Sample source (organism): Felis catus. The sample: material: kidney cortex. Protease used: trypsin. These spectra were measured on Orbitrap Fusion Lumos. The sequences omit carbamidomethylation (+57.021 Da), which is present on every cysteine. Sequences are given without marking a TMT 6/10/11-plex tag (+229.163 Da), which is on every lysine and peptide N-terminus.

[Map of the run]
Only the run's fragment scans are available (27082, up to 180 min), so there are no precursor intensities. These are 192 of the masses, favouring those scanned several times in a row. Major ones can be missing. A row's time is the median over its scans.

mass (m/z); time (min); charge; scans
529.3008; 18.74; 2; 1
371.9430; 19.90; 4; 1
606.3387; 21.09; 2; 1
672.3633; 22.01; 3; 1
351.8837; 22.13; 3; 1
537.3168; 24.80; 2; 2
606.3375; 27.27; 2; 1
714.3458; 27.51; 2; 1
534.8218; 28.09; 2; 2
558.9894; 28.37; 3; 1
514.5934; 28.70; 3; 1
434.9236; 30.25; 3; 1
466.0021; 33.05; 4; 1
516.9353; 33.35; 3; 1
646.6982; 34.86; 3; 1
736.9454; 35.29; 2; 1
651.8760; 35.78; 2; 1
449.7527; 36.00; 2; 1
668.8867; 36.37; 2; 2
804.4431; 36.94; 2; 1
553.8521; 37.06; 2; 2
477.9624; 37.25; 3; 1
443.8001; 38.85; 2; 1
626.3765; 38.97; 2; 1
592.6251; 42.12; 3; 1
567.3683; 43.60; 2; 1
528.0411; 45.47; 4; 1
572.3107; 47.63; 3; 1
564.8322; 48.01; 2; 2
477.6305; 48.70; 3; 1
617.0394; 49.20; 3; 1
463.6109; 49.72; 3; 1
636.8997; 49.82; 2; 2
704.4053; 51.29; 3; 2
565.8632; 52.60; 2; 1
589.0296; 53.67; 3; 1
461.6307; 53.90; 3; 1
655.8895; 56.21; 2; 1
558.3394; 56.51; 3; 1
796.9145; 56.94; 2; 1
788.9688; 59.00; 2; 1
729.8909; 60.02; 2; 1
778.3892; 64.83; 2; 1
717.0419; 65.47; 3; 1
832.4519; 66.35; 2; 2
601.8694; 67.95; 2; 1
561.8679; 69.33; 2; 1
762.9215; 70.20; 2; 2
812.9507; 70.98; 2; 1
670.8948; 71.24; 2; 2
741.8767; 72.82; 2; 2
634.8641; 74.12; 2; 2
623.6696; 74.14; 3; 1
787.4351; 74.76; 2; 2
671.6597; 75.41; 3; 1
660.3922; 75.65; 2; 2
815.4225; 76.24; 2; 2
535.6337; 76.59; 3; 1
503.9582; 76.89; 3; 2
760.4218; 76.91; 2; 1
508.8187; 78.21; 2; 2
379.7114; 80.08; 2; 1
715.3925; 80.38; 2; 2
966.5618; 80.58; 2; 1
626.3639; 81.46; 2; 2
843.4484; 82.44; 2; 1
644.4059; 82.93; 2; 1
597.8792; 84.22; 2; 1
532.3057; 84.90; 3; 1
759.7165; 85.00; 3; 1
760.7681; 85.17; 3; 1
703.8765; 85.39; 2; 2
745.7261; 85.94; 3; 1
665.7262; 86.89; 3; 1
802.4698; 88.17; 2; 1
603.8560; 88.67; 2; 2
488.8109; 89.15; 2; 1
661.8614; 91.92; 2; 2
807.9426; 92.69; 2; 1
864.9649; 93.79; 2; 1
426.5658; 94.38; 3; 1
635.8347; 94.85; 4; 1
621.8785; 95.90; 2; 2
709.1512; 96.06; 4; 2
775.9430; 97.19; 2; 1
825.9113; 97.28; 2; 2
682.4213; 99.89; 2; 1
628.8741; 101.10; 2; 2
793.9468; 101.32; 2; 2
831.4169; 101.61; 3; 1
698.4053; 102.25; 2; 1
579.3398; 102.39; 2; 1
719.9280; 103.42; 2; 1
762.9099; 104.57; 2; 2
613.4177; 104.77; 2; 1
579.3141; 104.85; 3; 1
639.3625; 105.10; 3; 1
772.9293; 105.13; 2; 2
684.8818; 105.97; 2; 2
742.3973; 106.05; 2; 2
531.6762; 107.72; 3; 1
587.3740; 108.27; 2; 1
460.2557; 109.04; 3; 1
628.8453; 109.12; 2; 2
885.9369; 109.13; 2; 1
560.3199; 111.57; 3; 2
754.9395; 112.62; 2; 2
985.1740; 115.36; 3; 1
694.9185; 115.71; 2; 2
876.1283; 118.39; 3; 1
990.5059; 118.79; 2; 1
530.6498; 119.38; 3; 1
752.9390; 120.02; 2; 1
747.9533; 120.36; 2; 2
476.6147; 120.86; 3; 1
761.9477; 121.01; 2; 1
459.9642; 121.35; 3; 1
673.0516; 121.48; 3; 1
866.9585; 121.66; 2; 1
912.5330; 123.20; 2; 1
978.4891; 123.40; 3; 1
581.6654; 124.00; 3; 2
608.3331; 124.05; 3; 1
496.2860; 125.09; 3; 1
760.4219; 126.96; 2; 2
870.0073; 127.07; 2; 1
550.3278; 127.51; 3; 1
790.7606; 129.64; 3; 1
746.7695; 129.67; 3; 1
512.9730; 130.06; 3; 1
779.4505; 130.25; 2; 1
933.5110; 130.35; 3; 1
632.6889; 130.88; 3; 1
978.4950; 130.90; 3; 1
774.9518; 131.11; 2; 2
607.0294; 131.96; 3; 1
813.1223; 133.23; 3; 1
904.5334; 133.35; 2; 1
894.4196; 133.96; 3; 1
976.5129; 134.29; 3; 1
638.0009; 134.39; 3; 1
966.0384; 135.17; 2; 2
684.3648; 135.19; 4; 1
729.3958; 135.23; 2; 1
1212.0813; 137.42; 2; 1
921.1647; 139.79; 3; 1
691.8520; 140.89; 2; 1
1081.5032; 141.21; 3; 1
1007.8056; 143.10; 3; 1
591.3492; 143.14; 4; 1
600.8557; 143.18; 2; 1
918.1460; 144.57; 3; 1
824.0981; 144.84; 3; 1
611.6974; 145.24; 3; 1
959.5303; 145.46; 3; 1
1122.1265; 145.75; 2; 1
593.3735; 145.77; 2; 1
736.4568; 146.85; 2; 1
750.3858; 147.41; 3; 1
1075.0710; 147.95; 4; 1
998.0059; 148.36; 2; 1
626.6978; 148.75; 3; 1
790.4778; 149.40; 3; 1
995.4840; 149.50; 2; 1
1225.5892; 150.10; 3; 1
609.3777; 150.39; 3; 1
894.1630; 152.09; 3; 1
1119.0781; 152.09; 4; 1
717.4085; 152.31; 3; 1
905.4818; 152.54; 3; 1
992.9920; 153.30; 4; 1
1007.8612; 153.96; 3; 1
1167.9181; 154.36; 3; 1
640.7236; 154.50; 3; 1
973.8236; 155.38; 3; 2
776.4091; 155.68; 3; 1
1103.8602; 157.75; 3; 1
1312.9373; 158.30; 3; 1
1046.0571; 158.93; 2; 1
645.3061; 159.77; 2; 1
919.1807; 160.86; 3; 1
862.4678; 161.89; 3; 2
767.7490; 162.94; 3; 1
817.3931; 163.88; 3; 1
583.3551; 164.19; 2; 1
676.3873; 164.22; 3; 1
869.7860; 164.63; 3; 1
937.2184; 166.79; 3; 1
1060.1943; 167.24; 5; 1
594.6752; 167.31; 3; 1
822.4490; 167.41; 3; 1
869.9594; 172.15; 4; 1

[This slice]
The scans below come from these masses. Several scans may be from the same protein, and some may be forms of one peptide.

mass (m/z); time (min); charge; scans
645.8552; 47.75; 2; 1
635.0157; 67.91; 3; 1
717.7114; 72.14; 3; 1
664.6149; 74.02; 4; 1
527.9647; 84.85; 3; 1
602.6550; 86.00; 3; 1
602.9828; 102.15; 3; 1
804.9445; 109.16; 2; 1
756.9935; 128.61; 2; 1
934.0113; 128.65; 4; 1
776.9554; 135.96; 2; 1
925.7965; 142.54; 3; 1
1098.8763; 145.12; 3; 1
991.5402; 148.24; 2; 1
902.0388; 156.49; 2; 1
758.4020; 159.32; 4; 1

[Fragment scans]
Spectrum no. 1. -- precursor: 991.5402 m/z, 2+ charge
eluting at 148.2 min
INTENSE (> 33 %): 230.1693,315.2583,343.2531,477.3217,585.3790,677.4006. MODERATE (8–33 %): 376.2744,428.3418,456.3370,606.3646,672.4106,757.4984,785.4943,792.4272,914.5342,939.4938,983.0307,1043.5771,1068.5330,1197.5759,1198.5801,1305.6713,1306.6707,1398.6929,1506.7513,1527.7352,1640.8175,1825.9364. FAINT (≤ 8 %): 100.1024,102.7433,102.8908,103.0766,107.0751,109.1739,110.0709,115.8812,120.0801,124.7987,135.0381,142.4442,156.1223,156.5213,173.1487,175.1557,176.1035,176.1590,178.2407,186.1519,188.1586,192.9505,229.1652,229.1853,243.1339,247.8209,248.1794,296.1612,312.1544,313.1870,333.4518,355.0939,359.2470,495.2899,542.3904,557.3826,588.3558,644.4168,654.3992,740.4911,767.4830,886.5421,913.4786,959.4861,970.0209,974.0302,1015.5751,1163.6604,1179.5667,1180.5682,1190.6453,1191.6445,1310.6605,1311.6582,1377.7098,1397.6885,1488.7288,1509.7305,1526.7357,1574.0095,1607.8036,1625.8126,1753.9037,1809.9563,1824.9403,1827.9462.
Candidate sequences:
* LIESIEEFDAETK: 99%
Fragment ions: immonium F = 120.0801, intact tag = 230.1693, int(IE) = 243.1339, a1 = 315.2583, b1 = 343.2531, y1-NH3 = 359.2470, y1 = 376.2744, a2 = 428.3418, b2 = 456.3370, y2 = 477.3217, a3 = 557.3826, b3 = 585.3790, y3-H2O = 588.3558, y3 = 606.3646, a4 = 644.4168, b4-H2O = 654.3992, b4 = 672.4106, y4 = 677.4006, a5 = 757.4984, b5-H2O = 767.4830, b5 = 785.4943, y5 = 792.4272, a6 = 886.5421, b6 = 914.5342, y6 = 939.4938, parent-NH3²⁺ = 983.0307, b7 = 1043.5771, y7 = 1068.5330, y8-H2O = 1179.5667, y8-H2O iso1 = 1180.5682, b8 = 1190.6453, y8 = 1197.5759, y8 iso1 = 1198.5801, b9 = 1305.6713, y9 = 1310.6605, y10 = 1397.6885, y11 = 1526.7357

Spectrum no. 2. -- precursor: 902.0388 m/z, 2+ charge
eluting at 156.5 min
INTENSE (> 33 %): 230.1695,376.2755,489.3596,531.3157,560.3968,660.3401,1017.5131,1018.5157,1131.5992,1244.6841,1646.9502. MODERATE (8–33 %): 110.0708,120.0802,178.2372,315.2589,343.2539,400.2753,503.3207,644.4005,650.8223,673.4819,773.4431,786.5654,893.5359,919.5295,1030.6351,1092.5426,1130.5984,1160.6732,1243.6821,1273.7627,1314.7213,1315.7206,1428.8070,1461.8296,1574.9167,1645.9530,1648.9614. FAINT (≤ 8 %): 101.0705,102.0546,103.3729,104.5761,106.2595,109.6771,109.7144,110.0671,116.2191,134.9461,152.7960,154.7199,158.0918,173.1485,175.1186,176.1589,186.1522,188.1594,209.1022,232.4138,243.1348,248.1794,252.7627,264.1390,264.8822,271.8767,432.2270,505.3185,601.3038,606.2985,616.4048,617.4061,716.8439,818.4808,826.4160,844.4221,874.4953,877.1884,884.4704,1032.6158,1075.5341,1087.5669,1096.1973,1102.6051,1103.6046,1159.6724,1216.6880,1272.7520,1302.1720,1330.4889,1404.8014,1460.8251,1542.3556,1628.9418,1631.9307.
Candidate sequences:
* LGMLEEDLIALK: 99%
Fragment ions: immonium E = 102.0546, intact tag = 230.1695, int(LE) = 243.1348, a1 = 315.2589, b1 = 343.2539, y1 = 376.2755, b2 = 400.2753, y2 = 489.3596, a3 = 503.3207, b3 = 531.3157, y3 = 560.3968, a4 = 616.4048, b4 = 644.4005, y4 = 673.4819, b5 = 773.4431, y5 = 786.5654, b6-H2O = 884.4704, b7 = 1017.5131, b7 iso1 = 1018.5157, y7 = 1030.6351, a8 = 1102.6051, b8 = 1130.5984, y8 = 1159.6724, b9 = 1243.6821, y9 = 1272.7520, b10 = 1314.7213, y11 = 1460.8251

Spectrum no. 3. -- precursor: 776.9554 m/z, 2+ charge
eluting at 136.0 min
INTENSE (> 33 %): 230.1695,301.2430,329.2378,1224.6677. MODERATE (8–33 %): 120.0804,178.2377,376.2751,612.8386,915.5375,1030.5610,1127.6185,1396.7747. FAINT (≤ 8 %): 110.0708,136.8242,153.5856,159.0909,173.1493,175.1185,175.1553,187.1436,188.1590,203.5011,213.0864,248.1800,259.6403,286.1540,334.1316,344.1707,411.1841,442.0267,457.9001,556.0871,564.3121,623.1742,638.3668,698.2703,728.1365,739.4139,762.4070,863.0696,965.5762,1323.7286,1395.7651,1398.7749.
Candidate sequences:
* VPPDTIIQVWR: 99%
Fragment ions: immonium W = 159.0909, y1 = 175.1185, int(PD) = 213.0864, intact tag = 230.1695, int(VW) = 286.1540, a1 = 301.2430, b1 = 329.2378, y2-NH3 = 344.1707, int(PPDT) = 411.1841, y9²⁺ = 564.3121, y10²⁺ = 612.8386, b4 = 638.3668, b5 = 739.4139, y7 = 915.5375, b7 = 965.5762, y8 = 1030.5610, y9 = 1127.6185, y10 = 1224.6677

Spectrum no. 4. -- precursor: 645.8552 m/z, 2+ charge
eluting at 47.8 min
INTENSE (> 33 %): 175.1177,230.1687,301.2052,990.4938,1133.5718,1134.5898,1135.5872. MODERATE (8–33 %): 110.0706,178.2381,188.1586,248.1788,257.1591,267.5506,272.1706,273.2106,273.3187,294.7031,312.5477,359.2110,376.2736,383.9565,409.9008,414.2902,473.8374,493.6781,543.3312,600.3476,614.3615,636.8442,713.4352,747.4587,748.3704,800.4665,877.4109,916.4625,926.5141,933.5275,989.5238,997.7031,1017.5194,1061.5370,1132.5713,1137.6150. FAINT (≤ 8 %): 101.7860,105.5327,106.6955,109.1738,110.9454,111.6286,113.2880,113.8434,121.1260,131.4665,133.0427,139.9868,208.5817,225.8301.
Candidate sequences:
* ALEAVSGCVR: 99%
Fragment ions: immonium C(cam) = 133.0427, y1 = 175.1177, intact tag = 230.1687, y2-NH3 = 257.1591, a1 = 273.2106, b1 = 301.2052, b2 = 414.2902, b3 = 543.3312, b4 = 614.3615, parent-H2O²⁺ = 636.8442, b5 = 713.4352, y7 = 748.3704, b6 = 800.4665, y8 = 877.4109, a8 = 989.5238, y9 = 990.4938, b8 = 1017.5194

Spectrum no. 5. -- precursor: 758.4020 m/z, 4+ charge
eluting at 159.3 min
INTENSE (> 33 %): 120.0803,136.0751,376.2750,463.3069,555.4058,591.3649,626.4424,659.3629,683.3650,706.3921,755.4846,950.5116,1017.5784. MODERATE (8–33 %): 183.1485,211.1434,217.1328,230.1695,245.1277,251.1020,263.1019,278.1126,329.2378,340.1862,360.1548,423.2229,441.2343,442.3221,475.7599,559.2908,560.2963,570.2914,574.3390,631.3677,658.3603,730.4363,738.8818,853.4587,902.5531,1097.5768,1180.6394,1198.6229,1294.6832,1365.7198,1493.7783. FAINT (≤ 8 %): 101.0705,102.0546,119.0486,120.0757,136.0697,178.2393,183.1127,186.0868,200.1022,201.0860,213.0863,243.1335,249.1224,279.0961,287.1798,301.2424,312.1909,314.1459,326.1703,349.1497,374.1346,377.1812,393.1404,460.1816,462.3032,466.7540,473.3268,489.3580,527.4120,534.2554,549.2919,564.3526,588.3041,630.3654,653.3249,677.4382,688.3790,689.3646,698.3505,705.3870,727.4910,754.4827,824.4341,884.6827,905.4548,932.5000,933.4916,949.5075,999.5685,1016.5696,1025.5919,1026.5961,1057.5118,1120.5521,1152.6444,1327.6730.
Candidate sequences:
* VILAEFDYNAQPLETFPFDQSK: 99%
Fragment ions: immonium Q = 101.0705, immonium E = 102.0546, immonium F = 120.0803, immonium Y = 136.0751, int(PL-CO) = 183.1485, int(NA) = 186.0868, int(AQ) = 200.1022, int(AE) = 201.0860, int(PL) = 211.1434, int(FP-CO) = 217.1328, intact tag = 230.1695, int(LE) = 243.1335, int(FP) = 245.1277, int(TF) = 249.1224, int(DY-CO) = 251.1020, int(FD) = 263.1019, int(YN) = 278.1126, int(DY) = 279.0961, y3-H2O²⁺ = 287.1798, a1 = 301.2424, int(NAQ) = 314.1459, b1 = 329.2378, int(PLE) = 340.1862, int(YNA) = 349.1497, int(PFD) = 360.1548, y1 = 376.2750, int(DYN) = 393.1404, int(PLET) = 441.2343, b2 = 442.3221, y2 = 463.3069, y6-H2O²⁺ = 466.7540, y6²⁺ = 475.7599, a3 = 527.4120, y7²⁺ = 549.2919, b3 = 555.4058, y3-NH3 = 574.3390, int(PLETF) = 588.3041, y3 = 591.3649, b4 = 626.4424, y4-H2O = 688.3790, y4-NH3 = 689.3646, y4 = 706.3921, a5 = 727.4910, b5 = 755.4846, y12-H2O²⁺ = 824.4341, y5 = 853.4587, b6 = 902.5531, y6-H2O = 932.5000, y6-NH3 = 933.4916, y6 = 950.5116, b7-H2O = 999.5685, b7 = 1017.5784, y7 = 1097.5768, a8 = 1152.6444, b8 = 1180.6394, y8 = 1198.6229, b9 = 1294.6832, y9 = 1327.6730, b10 = 1365.7198, b11 = 1493.7783

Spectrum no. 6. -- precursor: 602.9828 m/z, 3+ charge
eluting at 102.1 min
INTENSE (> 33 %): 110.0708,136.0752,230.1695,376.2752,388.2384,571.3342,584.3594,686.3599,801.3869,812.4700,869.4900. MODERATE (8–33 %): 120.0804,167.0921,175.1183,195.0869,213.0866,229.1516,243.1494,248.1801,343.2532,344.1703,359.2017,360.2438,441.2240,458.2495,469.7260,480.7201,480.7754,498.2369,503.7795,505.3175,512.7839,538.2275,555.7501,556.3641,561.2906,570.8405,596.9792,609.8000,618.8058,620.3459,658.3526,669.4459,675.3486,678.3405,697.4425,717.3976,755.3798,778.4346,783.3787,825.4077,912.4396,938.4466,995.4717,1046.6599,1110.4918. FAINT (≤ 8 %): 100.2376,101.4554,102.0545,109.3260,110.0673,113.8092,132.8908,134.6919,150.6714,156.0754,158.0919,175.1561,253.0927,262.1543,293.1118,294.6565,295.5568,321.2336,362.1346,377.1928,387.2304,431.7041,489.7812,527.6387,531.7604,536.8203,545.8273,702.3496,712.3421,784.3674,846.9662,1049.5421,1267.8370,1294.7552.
Candidate sequences:
* GTPVIDGHN[+0.9840]DLPWR: 99%
Fragment ions: immonium H = 110.0708, y1-NH3 = 158.0919, int(GH-CO) = 167.0921, y1 = 175.1183, int(GH) = 195.0869, intact tag = 230.1695, int(HN[+0.9840]) = 253.0927, y2-NH3 = 344.1703, a2 = 360.2438, b2 = 388.2384, y3-NH3 = 441.2240, y3 = 458.2495, y7²⁺ = 469.7260, y8²⁺ = 498.2369, b8²⁺ = 503.7795, y9²⁺ = 555.7501, a4 = 556.3641, b9²⁺ = 561.2906, y4 = 571.3342, b4 = 584.3594, parent-H2O³⁺ = 596.9792, b10-H2O²⁺ = 609.8000, b10²⁺ = 618.8058, a5 = 669.4459, b11²⁺ = 675.3486, y5 = 686.3599, b5 = 697.4425, y6-H2O = 783.3787, y6-NH3 = 784.3674, y6 = 801.3869, b6 = 812.4700, b7 = 869.4900, y7 = 938.4466, y8 = 995.4717, y9 = 1110.4918

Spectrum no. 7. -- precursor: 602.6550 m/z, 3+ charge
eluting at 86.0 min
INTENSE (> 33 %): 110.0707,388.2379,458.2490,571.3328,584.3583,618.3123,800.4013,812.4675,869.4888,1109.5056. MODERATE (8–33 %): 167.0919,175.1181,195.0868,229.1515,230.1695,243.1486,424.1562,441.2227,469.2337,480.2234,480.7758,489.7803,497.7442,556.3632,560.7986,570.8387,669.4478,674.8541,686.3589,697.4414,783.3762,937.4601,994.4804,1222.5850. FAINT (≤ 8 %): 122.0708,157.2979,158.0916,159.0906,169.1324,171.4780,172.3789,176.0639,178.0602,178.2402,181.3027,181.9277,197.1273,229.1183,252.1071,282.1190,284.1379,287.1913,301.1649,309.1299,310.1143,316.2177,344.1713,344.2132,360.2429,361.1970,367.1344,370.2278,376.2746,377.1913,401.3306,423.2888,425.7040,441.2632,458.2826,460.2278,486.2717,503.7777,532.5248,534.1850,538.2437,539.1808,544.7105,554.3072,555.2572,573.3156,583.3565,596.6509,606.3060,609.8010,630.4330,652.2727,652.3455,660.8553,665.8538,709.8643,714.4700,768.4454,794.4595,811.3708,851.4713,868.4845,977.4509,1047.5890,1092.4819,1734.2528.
Compared with scan 6, this peptide measures about 0.98 Da lighter. The peaks in common include scan 6's b5, b6, b7, b8²⁺, y1, y3, y4 and y5. Moved by the same mass, divided by the ion's charge: scan 6's b9²⁺ to 560.7986, b10²⁺ to 618.3123, b11²⁺ to 674.8541, y6 to 800.4013, y7 to 937.4601.
Candidate sequences:
* GTPVIDGHNDLPWR: 99%
Fragment ions: immonium H = 110.0707, y1-NH3 = 158.0916, immonium W = 159.0906, int(GH-CO) = 167.0919, int(PV-CO) = 169.1324, y1 = 175.1181, int(GH) = 195.0868, int(PV) = 197.1273, int(ID) = 229.1183, intact tag = 230.1695, int(HN) = 252.1071, int(PW) = 284.1379, b1 = 287.1913, int(GHN) = 309.1299, int(DGH) = 310.1143, y2-NH3 = 344.1713, a2 = 360.2429, y2 = 361.1970, int(HND) = 367.1344, b2-H2O = 370.2278, b2 = 388.2379, int(DGHN) = 424.1562, y3-NH3 = 441.2227, y3 = 458.2490, y7-H2O²⁺ = 460.2278, y7²⁺ = 469.2337, y8²⁺ = 497.7442, b8²⁺ = 503.7777, y4-NH3 = 554.3072, y9²⁺ = 555.2572, a4 = 556.3632, b9²⁺ = 560.7986, y4 = 571.3328, b4 = 584.3583, parent-H2O³⁺ = 596.6509, b10-NH3²⁺ = 609.8010, b10²⁺ = 618.3123, b11-H2O²⁺ = 665.8538, a5 = 669.4478, b11²⁺ = 674.8541, y5 = 686.3589, b5 = 697.4414, y12²⁺ = 709.8643, y6-NH3 = 783.3762, b6-H2O = 794.4595, y6 = 800.4013, b6 = 812.4675, b7-H2O = 851.4713, b7 = 869.4888, y7 = 937.4601, y8-NH3 = 977.4509, y8 = 994.4804, y9-NH3 = 1092.4819, y9 = 1109.5056, y10 = 1222.5850

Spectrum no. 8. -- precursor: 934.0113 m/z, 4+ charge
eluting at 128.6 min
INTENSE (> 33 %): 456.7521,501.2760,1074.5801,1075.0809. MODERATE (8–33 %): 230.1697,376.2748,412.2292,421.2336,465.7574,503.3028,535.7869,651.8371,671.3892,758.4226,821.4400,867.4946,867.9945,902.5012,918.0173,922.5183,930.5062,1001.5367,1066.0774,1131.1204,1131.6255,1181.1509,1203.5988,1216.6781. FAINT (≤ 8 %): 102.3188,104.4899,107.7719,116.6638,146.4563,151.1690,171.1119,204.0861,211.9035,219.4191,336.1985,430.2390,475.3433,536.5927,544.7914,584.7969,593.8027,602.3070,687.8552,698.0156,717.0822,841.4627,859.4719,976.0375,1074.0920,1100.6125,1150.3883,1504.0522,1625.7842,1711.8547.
Candidate sequences:
* ATTPASTAASDVAVIPTDTPLKEDNEGFVK: 90%
Fragment ions: intact tag = 230.1697, y1 = 376.2748, y2 = 475.3433, b3 = 503.3028, b5 = 671.3892, b6 = 758.4226, b7-H2O = 841.4627, b7 = 859.4719, y11²⁺ = 867.4946, y11²⁺ iso1 = 867.9945, y12²⁺ = 918.0173, y6 = 922.5183, b8 = 930.5062, b9 = 1001.5367, y15²⁺ = 1074.5801, y15²⁺ iso1 = 1075.0809, y16²⁺ = 1131.1204, y16²⁺ iso1 = 1131.6255, b11 = 1203.5988

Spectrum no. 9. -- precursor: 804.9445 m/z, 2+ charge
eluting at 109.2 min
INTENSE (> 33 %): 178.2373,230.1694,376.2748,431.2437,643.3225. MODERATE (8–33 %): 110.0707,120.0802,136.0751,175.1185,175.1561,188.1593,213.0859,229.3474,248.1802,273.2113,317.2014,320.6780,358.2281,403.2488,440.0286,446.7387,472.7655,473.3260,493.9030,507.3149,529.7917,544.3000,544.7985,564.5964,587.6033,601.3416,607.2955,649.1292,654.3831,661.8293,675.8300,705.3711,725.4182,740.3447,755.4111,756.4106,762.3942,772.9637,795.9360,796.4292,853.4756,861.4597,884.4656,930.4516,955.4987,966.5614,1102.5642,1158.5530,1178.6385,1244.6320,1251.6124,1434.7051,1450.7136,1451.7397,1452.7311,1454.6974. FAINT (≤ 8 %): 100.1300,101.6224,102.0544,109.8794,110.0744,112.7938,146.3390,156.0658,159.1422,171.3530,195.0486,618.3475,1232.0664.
Candidate sequences:
* SNPDIQAFMK: 99%
Fragment ions: immonium F = 120.0802, intact tag = 230.1694, b1 = 317.2014, y1 = 376.2748, a2 = 403.2488, b2 = 431.2437, y2 = 507.3149, b4 = 643.3225, y3 = 654.3831, y4 = 725.4182, b5 = 756.4106, parent-H2O²⁺ = 795.9360, parent-NH3²⁺ = 796.4292, y5 = 853.4756, b6 = 884.4656, b7 = 955.4987, y6 = 966.5614, b8 = 1102.5642, y8 = 1178.6385

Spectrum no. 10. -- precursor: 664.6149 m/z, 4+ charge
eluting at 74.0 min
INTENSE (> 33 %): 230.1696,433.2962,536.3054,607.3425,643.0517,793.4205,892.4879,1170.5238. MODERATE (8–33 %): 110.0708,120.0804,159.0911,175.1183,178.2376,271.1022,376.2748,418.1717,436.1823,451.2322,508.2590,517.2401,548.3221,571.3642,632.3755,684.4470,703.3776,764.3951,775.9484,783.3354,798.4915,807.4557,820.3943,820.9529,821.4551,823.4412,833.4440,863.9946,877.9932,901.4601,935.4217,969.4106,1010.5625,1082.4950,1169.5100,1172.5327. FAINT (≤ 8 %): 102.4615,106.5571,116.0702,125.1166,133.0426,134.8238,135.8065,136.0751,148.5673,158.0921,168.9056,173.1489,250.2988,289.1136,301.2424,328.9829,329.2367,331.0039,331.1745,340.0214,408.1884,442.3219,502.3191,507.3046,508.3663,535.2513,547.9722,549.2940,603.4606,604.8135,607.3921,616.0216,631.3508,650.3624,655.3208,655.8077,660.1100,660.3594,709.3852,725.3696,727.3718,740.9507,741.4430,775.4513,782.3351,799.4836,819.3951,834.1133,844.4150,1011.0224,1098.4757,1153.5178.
Candidate sequences:
* VIELNPDKNCIHTDN[+0.9840]GK: 99%
Fragment ions: immonium H = 110.0708, immonium C(cam) = 133.0426, intact tag = 230.1696, a1 = 301.2424, b1 = 329.2367, y1 = 376.2748, y2 = 433.2962, b2 = 442.3219, y6²⁺ = 451.2322, y3 = 548.3221, y10³⁺ = 549.2940, b3 = 571.3642, b12³⁺ = 631.3508, parent-H2O⁴⁺ = 660.1100, parent-NH3⁴⁺ = 660.3594, b4 = 684.4470, b14³⁺ = 703.3776, b9²⁺ = 741.4430, y5 = 764.3951, b5 = 798.4915, b10²⁺ = 821.4551, y10²⁺ = 823.4412, int(PDKNC) = 844.4150, b11²⁺ = 877.9932, y6 = 901.4601, b7 = 1010.5625

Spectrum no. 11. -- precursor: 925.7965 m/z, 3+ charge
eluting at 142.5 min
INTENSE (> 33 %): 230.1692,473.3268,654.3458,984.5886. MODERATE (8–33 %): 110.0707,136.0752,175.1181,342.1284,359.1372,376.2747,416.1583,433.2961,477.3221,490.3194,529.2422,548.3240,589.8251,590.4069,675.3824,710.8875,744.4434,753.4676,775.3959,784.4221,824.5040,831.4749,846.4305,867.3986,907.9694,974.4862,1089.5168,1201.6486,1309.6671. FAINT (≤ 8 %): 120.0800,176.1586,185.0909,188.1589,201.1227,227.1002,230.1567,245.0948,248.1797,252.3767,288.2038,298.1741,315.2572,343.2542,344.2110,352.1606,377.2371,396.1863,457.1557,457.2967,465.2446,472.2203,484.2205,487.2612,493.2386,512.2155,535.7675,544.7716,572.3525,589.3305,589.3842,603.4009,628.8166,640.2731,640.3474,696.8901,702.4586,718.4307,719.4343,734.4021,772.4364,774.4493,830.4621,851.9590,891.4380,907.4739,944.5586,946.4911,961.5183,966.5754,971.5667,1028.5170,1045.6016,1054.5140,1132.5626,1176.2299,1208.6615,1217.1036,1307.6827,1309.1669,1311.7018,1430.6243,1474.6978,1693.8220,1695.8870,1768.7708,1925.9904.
Candidate sequences:
* NISCAAQDPEDLCTFAYITK: 99%
Fragment ions: immonium F = 120.0800, immonium Y = 136.0752, y2-H2O²⁺ = 230.1567, intact tag = 230.1692, b1 = 344.2110, y1 = 376.2747, y4²⁺ = 377.2371, b2 = 457.2967, y2 = 477.3221, y3 = 590.4069, y4 = 753.4676, b5 = 775.3959, y5 = 824.5040, b6 = 846.4305, a7 = 946.4911, y6 = 971.5667, b7 = 974.4862, b8 = 1089.5168, b11 = 1430.6243

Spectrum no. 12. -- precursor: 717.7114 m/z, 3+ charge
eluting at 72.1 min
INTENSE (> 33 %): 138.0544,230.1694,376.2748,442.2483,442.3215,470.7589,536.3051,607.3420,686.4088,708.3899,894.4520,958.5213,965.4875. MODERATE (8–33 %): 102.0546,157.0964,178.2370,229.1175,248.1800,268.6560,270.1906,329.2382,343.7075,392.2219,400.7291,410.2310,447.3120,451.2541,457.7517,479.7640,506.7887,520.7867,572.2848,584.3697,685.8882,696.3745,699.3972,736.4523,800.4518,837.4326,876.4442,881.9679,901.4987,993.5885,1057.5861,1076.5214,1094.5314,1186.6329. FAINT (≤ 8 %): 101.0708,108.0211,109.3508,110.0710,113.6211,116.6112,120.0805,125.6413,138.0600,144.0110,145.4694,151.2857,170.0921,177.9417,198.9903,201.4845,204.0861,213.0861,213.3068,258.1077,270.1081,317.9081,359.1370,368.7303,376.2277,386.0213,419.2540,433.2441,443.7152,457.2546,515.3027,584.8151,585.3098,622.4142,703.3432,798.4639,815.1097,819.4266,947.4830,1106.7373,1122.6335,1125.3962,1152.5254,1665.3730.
Candidate sequences:
* VLPM[+15.9949]NTGVEAGETACK: 99%
Fragment ions: immonium E = 102.0546, int(GV) = 157.0964, int(VE) = 229.1175, intact tag = 230.1694, int(EAG) = 258.1077, y2²⁺ = 268.6560, b1 = 329.2382, int(PM[+15.9949]N) = 359.1370, y1 = 376.2748, b2 = 442.3215, y2 = 536.3051, y3 = 607.3420, b4-CH4SO = 622.4142, b4 = 686.4088, parent-CH4SO³⁺ = 696.3745, y4 = 708.3899, b5-CH4SO = 736.4523, b5 = 800.4518, y5-H2O = 819.4266, y5 = 837.4326, y6-H2O = 876.4442, y6 = 894.4520, b6 = 901.4987, y7-H2O = 947.4830, b7 = 958.5213, y7 = 965.4875, b8-CH4SO = 993.5885, b8 = 1057.5861, y8-H2O = 1076.5214, y8 = 1094.5314, b9-CH4SO = 1122.6335, b9 = 1186.6329

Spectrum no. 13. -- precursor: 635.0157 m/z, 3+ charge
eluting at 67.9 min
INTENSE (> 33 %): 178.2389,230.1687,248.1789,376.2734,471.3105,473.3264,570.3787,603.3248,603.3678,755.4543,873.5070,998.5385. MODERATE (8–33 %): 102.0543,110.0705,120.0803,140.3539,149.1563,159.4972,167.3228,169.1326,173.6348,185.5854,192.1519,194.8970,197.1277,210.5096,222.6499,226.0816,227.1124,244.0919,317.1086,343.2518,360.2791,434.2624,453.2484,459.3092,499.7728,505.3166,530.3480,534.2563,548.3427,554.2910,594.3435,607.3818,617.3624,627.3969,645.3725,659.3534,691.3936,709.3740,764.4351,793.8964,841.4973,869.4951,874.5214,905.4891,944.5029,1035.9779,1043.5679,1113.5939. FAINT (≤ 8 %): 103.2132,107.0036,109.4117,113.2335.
Candidate sequences:
* IQVGQNEPVDAM[+15.9949]K: 99%
Fragment ions: immonium E = 102.0543, intact tag = 230.1687, b1 = 343.2518, y1 = 376.2734, y6²⁺ = 453.2484, y2-CH4SO = 459.3092, b2 = 471.3105, y3-CH4SO = 530.3480, b3 = 570.3787, y3 = 594.3435, b4 = 627.3969, y4-CH4SO = 645.3725, y4 = 709.3740, b5 = 755.4543, a6 = 841.4973, b6 = 869.4951, y6 = 905.4891, b7 = 998.5385

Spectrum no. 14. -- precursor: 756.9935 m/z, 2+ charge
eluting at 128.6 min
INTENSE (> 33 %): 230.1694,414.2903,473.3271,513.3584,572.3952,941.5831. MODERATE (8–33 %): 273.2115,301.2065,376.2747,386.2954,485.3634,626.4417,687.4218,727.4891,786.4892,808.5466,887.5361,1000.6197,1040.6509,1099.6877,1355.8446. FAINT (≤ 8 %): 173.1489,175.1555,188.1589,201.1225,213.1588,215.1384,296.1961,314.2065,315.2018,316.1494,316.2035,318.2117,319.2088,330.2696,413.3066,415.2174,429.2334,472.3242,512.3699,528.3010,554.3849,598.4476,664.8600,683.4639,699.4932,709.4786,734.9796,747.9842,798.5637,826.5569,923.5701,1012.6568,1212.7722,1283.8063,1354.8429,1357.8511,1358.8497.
Candidate sequences:
* ALVITVDVPK: 99%
Fragment ions: int(TV) = 201.1225, int(LV) = 213.1588, int(IT) = 215.1384, intact tag = 230.1694, a1 = 273.2115, int(VIT-H2O) = 296.1961, b1 = 301.2065, int(VIT) = 314.2065, int(TVD) = 316.1494, y1 = 376.2747, a2 = 386.2954, b2 = 414.2903, int(TVDV) = 415.2174, int(ITVD) = 429.2334, y2 = 473.3271, a3 = 485.3634, b3 = 513.3584, y3-H2O = 554.3849, y3 = 572.3952, a4 = 598.4476, b4 = 626.4417, y4 = 687.4218, a5 = 699.4932, b5-H2O = 709.4786, b5 = 727.4891, parent-H2O²⁺ = 747.9842, y5 = 786.4892, a6 = 798.5637, b6-H2O = 808.5466, b6 = 826.5569, y6 = 887.5361, b7-H2O = 923.5701, b7 = 941.5831, y7 = 1000.6197, a8 = 1012.6568, b8 = 1040.6509, y8 = 1099.6877, y9 = 1212.7722

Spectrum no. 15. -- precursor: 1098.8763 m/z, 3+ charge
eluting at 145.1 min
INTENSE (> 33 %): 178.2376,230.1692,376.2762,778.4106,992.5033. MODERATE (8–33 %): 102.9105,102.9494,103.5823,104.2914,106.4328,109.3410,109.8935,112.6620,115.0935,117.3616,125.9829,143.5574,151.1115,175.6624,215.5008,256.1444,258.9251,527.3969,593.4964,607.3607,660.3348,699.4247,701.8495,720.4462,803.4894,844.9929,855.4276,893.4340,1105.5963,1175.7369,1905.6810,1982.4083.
Candidate sequences:
* YLTLTHSCNTPWADNWLVDTGEDK: 90%
Fragment ions: intact tag = 230.1692, y1 = 376.2762, b3 = 607.3607, b9²⁺ = 660.3348, b10-H2O²⁺ = 701.8495, b4 = 720.4462, y5 = 778.4106, b5-H2O = 803.4894, y6 = 893.4340, y7 = 992.5033, y8 = 1105.5963

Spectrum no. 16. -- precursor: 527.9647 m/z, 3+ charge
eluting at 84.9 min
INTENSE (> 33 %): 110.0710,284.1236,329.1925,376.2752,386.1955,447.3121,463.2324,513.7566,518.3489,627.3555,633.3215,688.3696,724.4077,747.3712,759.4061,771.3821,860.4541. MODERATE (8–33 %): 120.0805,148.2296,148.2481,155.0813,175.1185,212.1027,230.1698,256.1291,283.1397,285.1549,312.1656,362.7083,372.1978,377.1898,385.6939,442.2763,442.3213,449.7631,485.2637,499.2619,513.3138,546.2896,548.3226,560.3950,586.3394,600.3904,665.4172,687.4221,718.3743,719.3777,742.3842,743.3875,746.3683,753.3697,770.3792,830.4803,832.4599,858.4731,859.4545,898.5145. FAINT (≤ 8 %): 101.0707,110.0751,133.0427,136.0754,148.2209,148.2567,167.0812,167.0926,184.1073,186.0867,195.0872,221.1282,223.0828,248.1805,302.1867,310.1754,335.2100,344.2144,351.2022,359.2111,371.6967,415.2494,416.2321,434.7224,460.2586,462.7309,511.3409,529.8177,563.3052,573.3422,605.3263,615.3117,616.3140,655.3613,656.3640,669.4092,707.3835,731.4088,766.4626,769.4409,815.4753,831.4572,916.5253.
Candidate sequences:
* ETIDAVPNAIPGR: 99%
Fragment ions: y1 = 175.1185, intact tag = 230.1698, int(PNA) = 283.1397, y3-NH3 = 312.1656, y3 = 329.1925, b1 = 359.2111, y7²⁺ = 362.7083, y4 = 442.2763, b2 = 460.2586, y5 = 513.3138, b3 = 573.3422, y6 = 627.3555, b4 = 688.3696, y7-NH3 = 707.3835, y7 = 724.4077, a5 = 731.4088, b5 = 759.4061, a6 = 830.4803, b6 = 858.4731

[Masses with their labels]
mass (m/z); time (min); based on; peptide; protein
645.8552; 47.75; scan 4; ALEAVSGCVR; MARS2
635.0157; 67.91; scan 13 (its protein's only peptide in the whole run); IQVGQNEPVDAM[+15.9949]K; FAXDC2 (rests on one peptide)
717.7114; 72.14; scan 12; VLPM[+15.9949]NTGVEAGETACK; OAT
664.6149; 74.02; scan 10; VIELNPDKNCIHTDN[+0.9840]GK; CBLIF
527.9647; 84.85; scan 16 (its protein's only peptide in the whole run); ETIDAVPNAIPGR; ZNF207 (rests on one peptide)
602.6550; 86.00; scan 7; GTPVIDGHNDLPWR; DPEP1
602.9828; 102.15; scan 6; GTPVIDGHN[+0.9840]DLPWR; DPEP1
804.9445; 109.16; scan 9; SNPDIQAFMK; HEXA
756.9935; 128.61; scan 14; ALVITVDVPK; HAO2
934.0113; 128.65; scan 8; ATTPASTAASDVAVIPTDTPLKEDNEGFVK; SPAG9
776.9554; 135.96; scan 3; VPPDTIIQVWR; HEXA
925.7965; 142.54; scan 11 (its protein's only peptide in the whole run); NISCAAQDPEDLCTFAYITK; ANKS1A (rests on one peptide)
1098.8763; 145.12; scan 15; YLTLTHSCNTPWADNWLVDTGEDK; DPEP1
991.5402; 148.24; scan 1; LIESIEEFDAETK; ACMSD
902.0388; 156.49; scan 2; LGMLEEDLIALK; HIBCH
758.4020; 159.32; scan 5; VILAEFDYNAQPLETFPFDQSK; CBLIF

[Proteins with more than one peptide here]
- Scans 3 and 9: 2 peptides of Beta-hexosaminidase (HEXA, G4XSV9). These scans cover residues 331-340 and 383-393 of its 529 residues.
- Scans 5 and 10: 2 peptides of FAD/NAD(P)-binding domain-containing protein (CBLIF, A0ABI7X8H4). These scans cover residues 195-211 and 465-486 of its 527 residues.
- Scans 6, 7 and 15: 2 peptides of Dipeptidase (DPEP1, A0ABI7VQ74). These scans cover residues 84-97 and 218-241 of its 465 residues.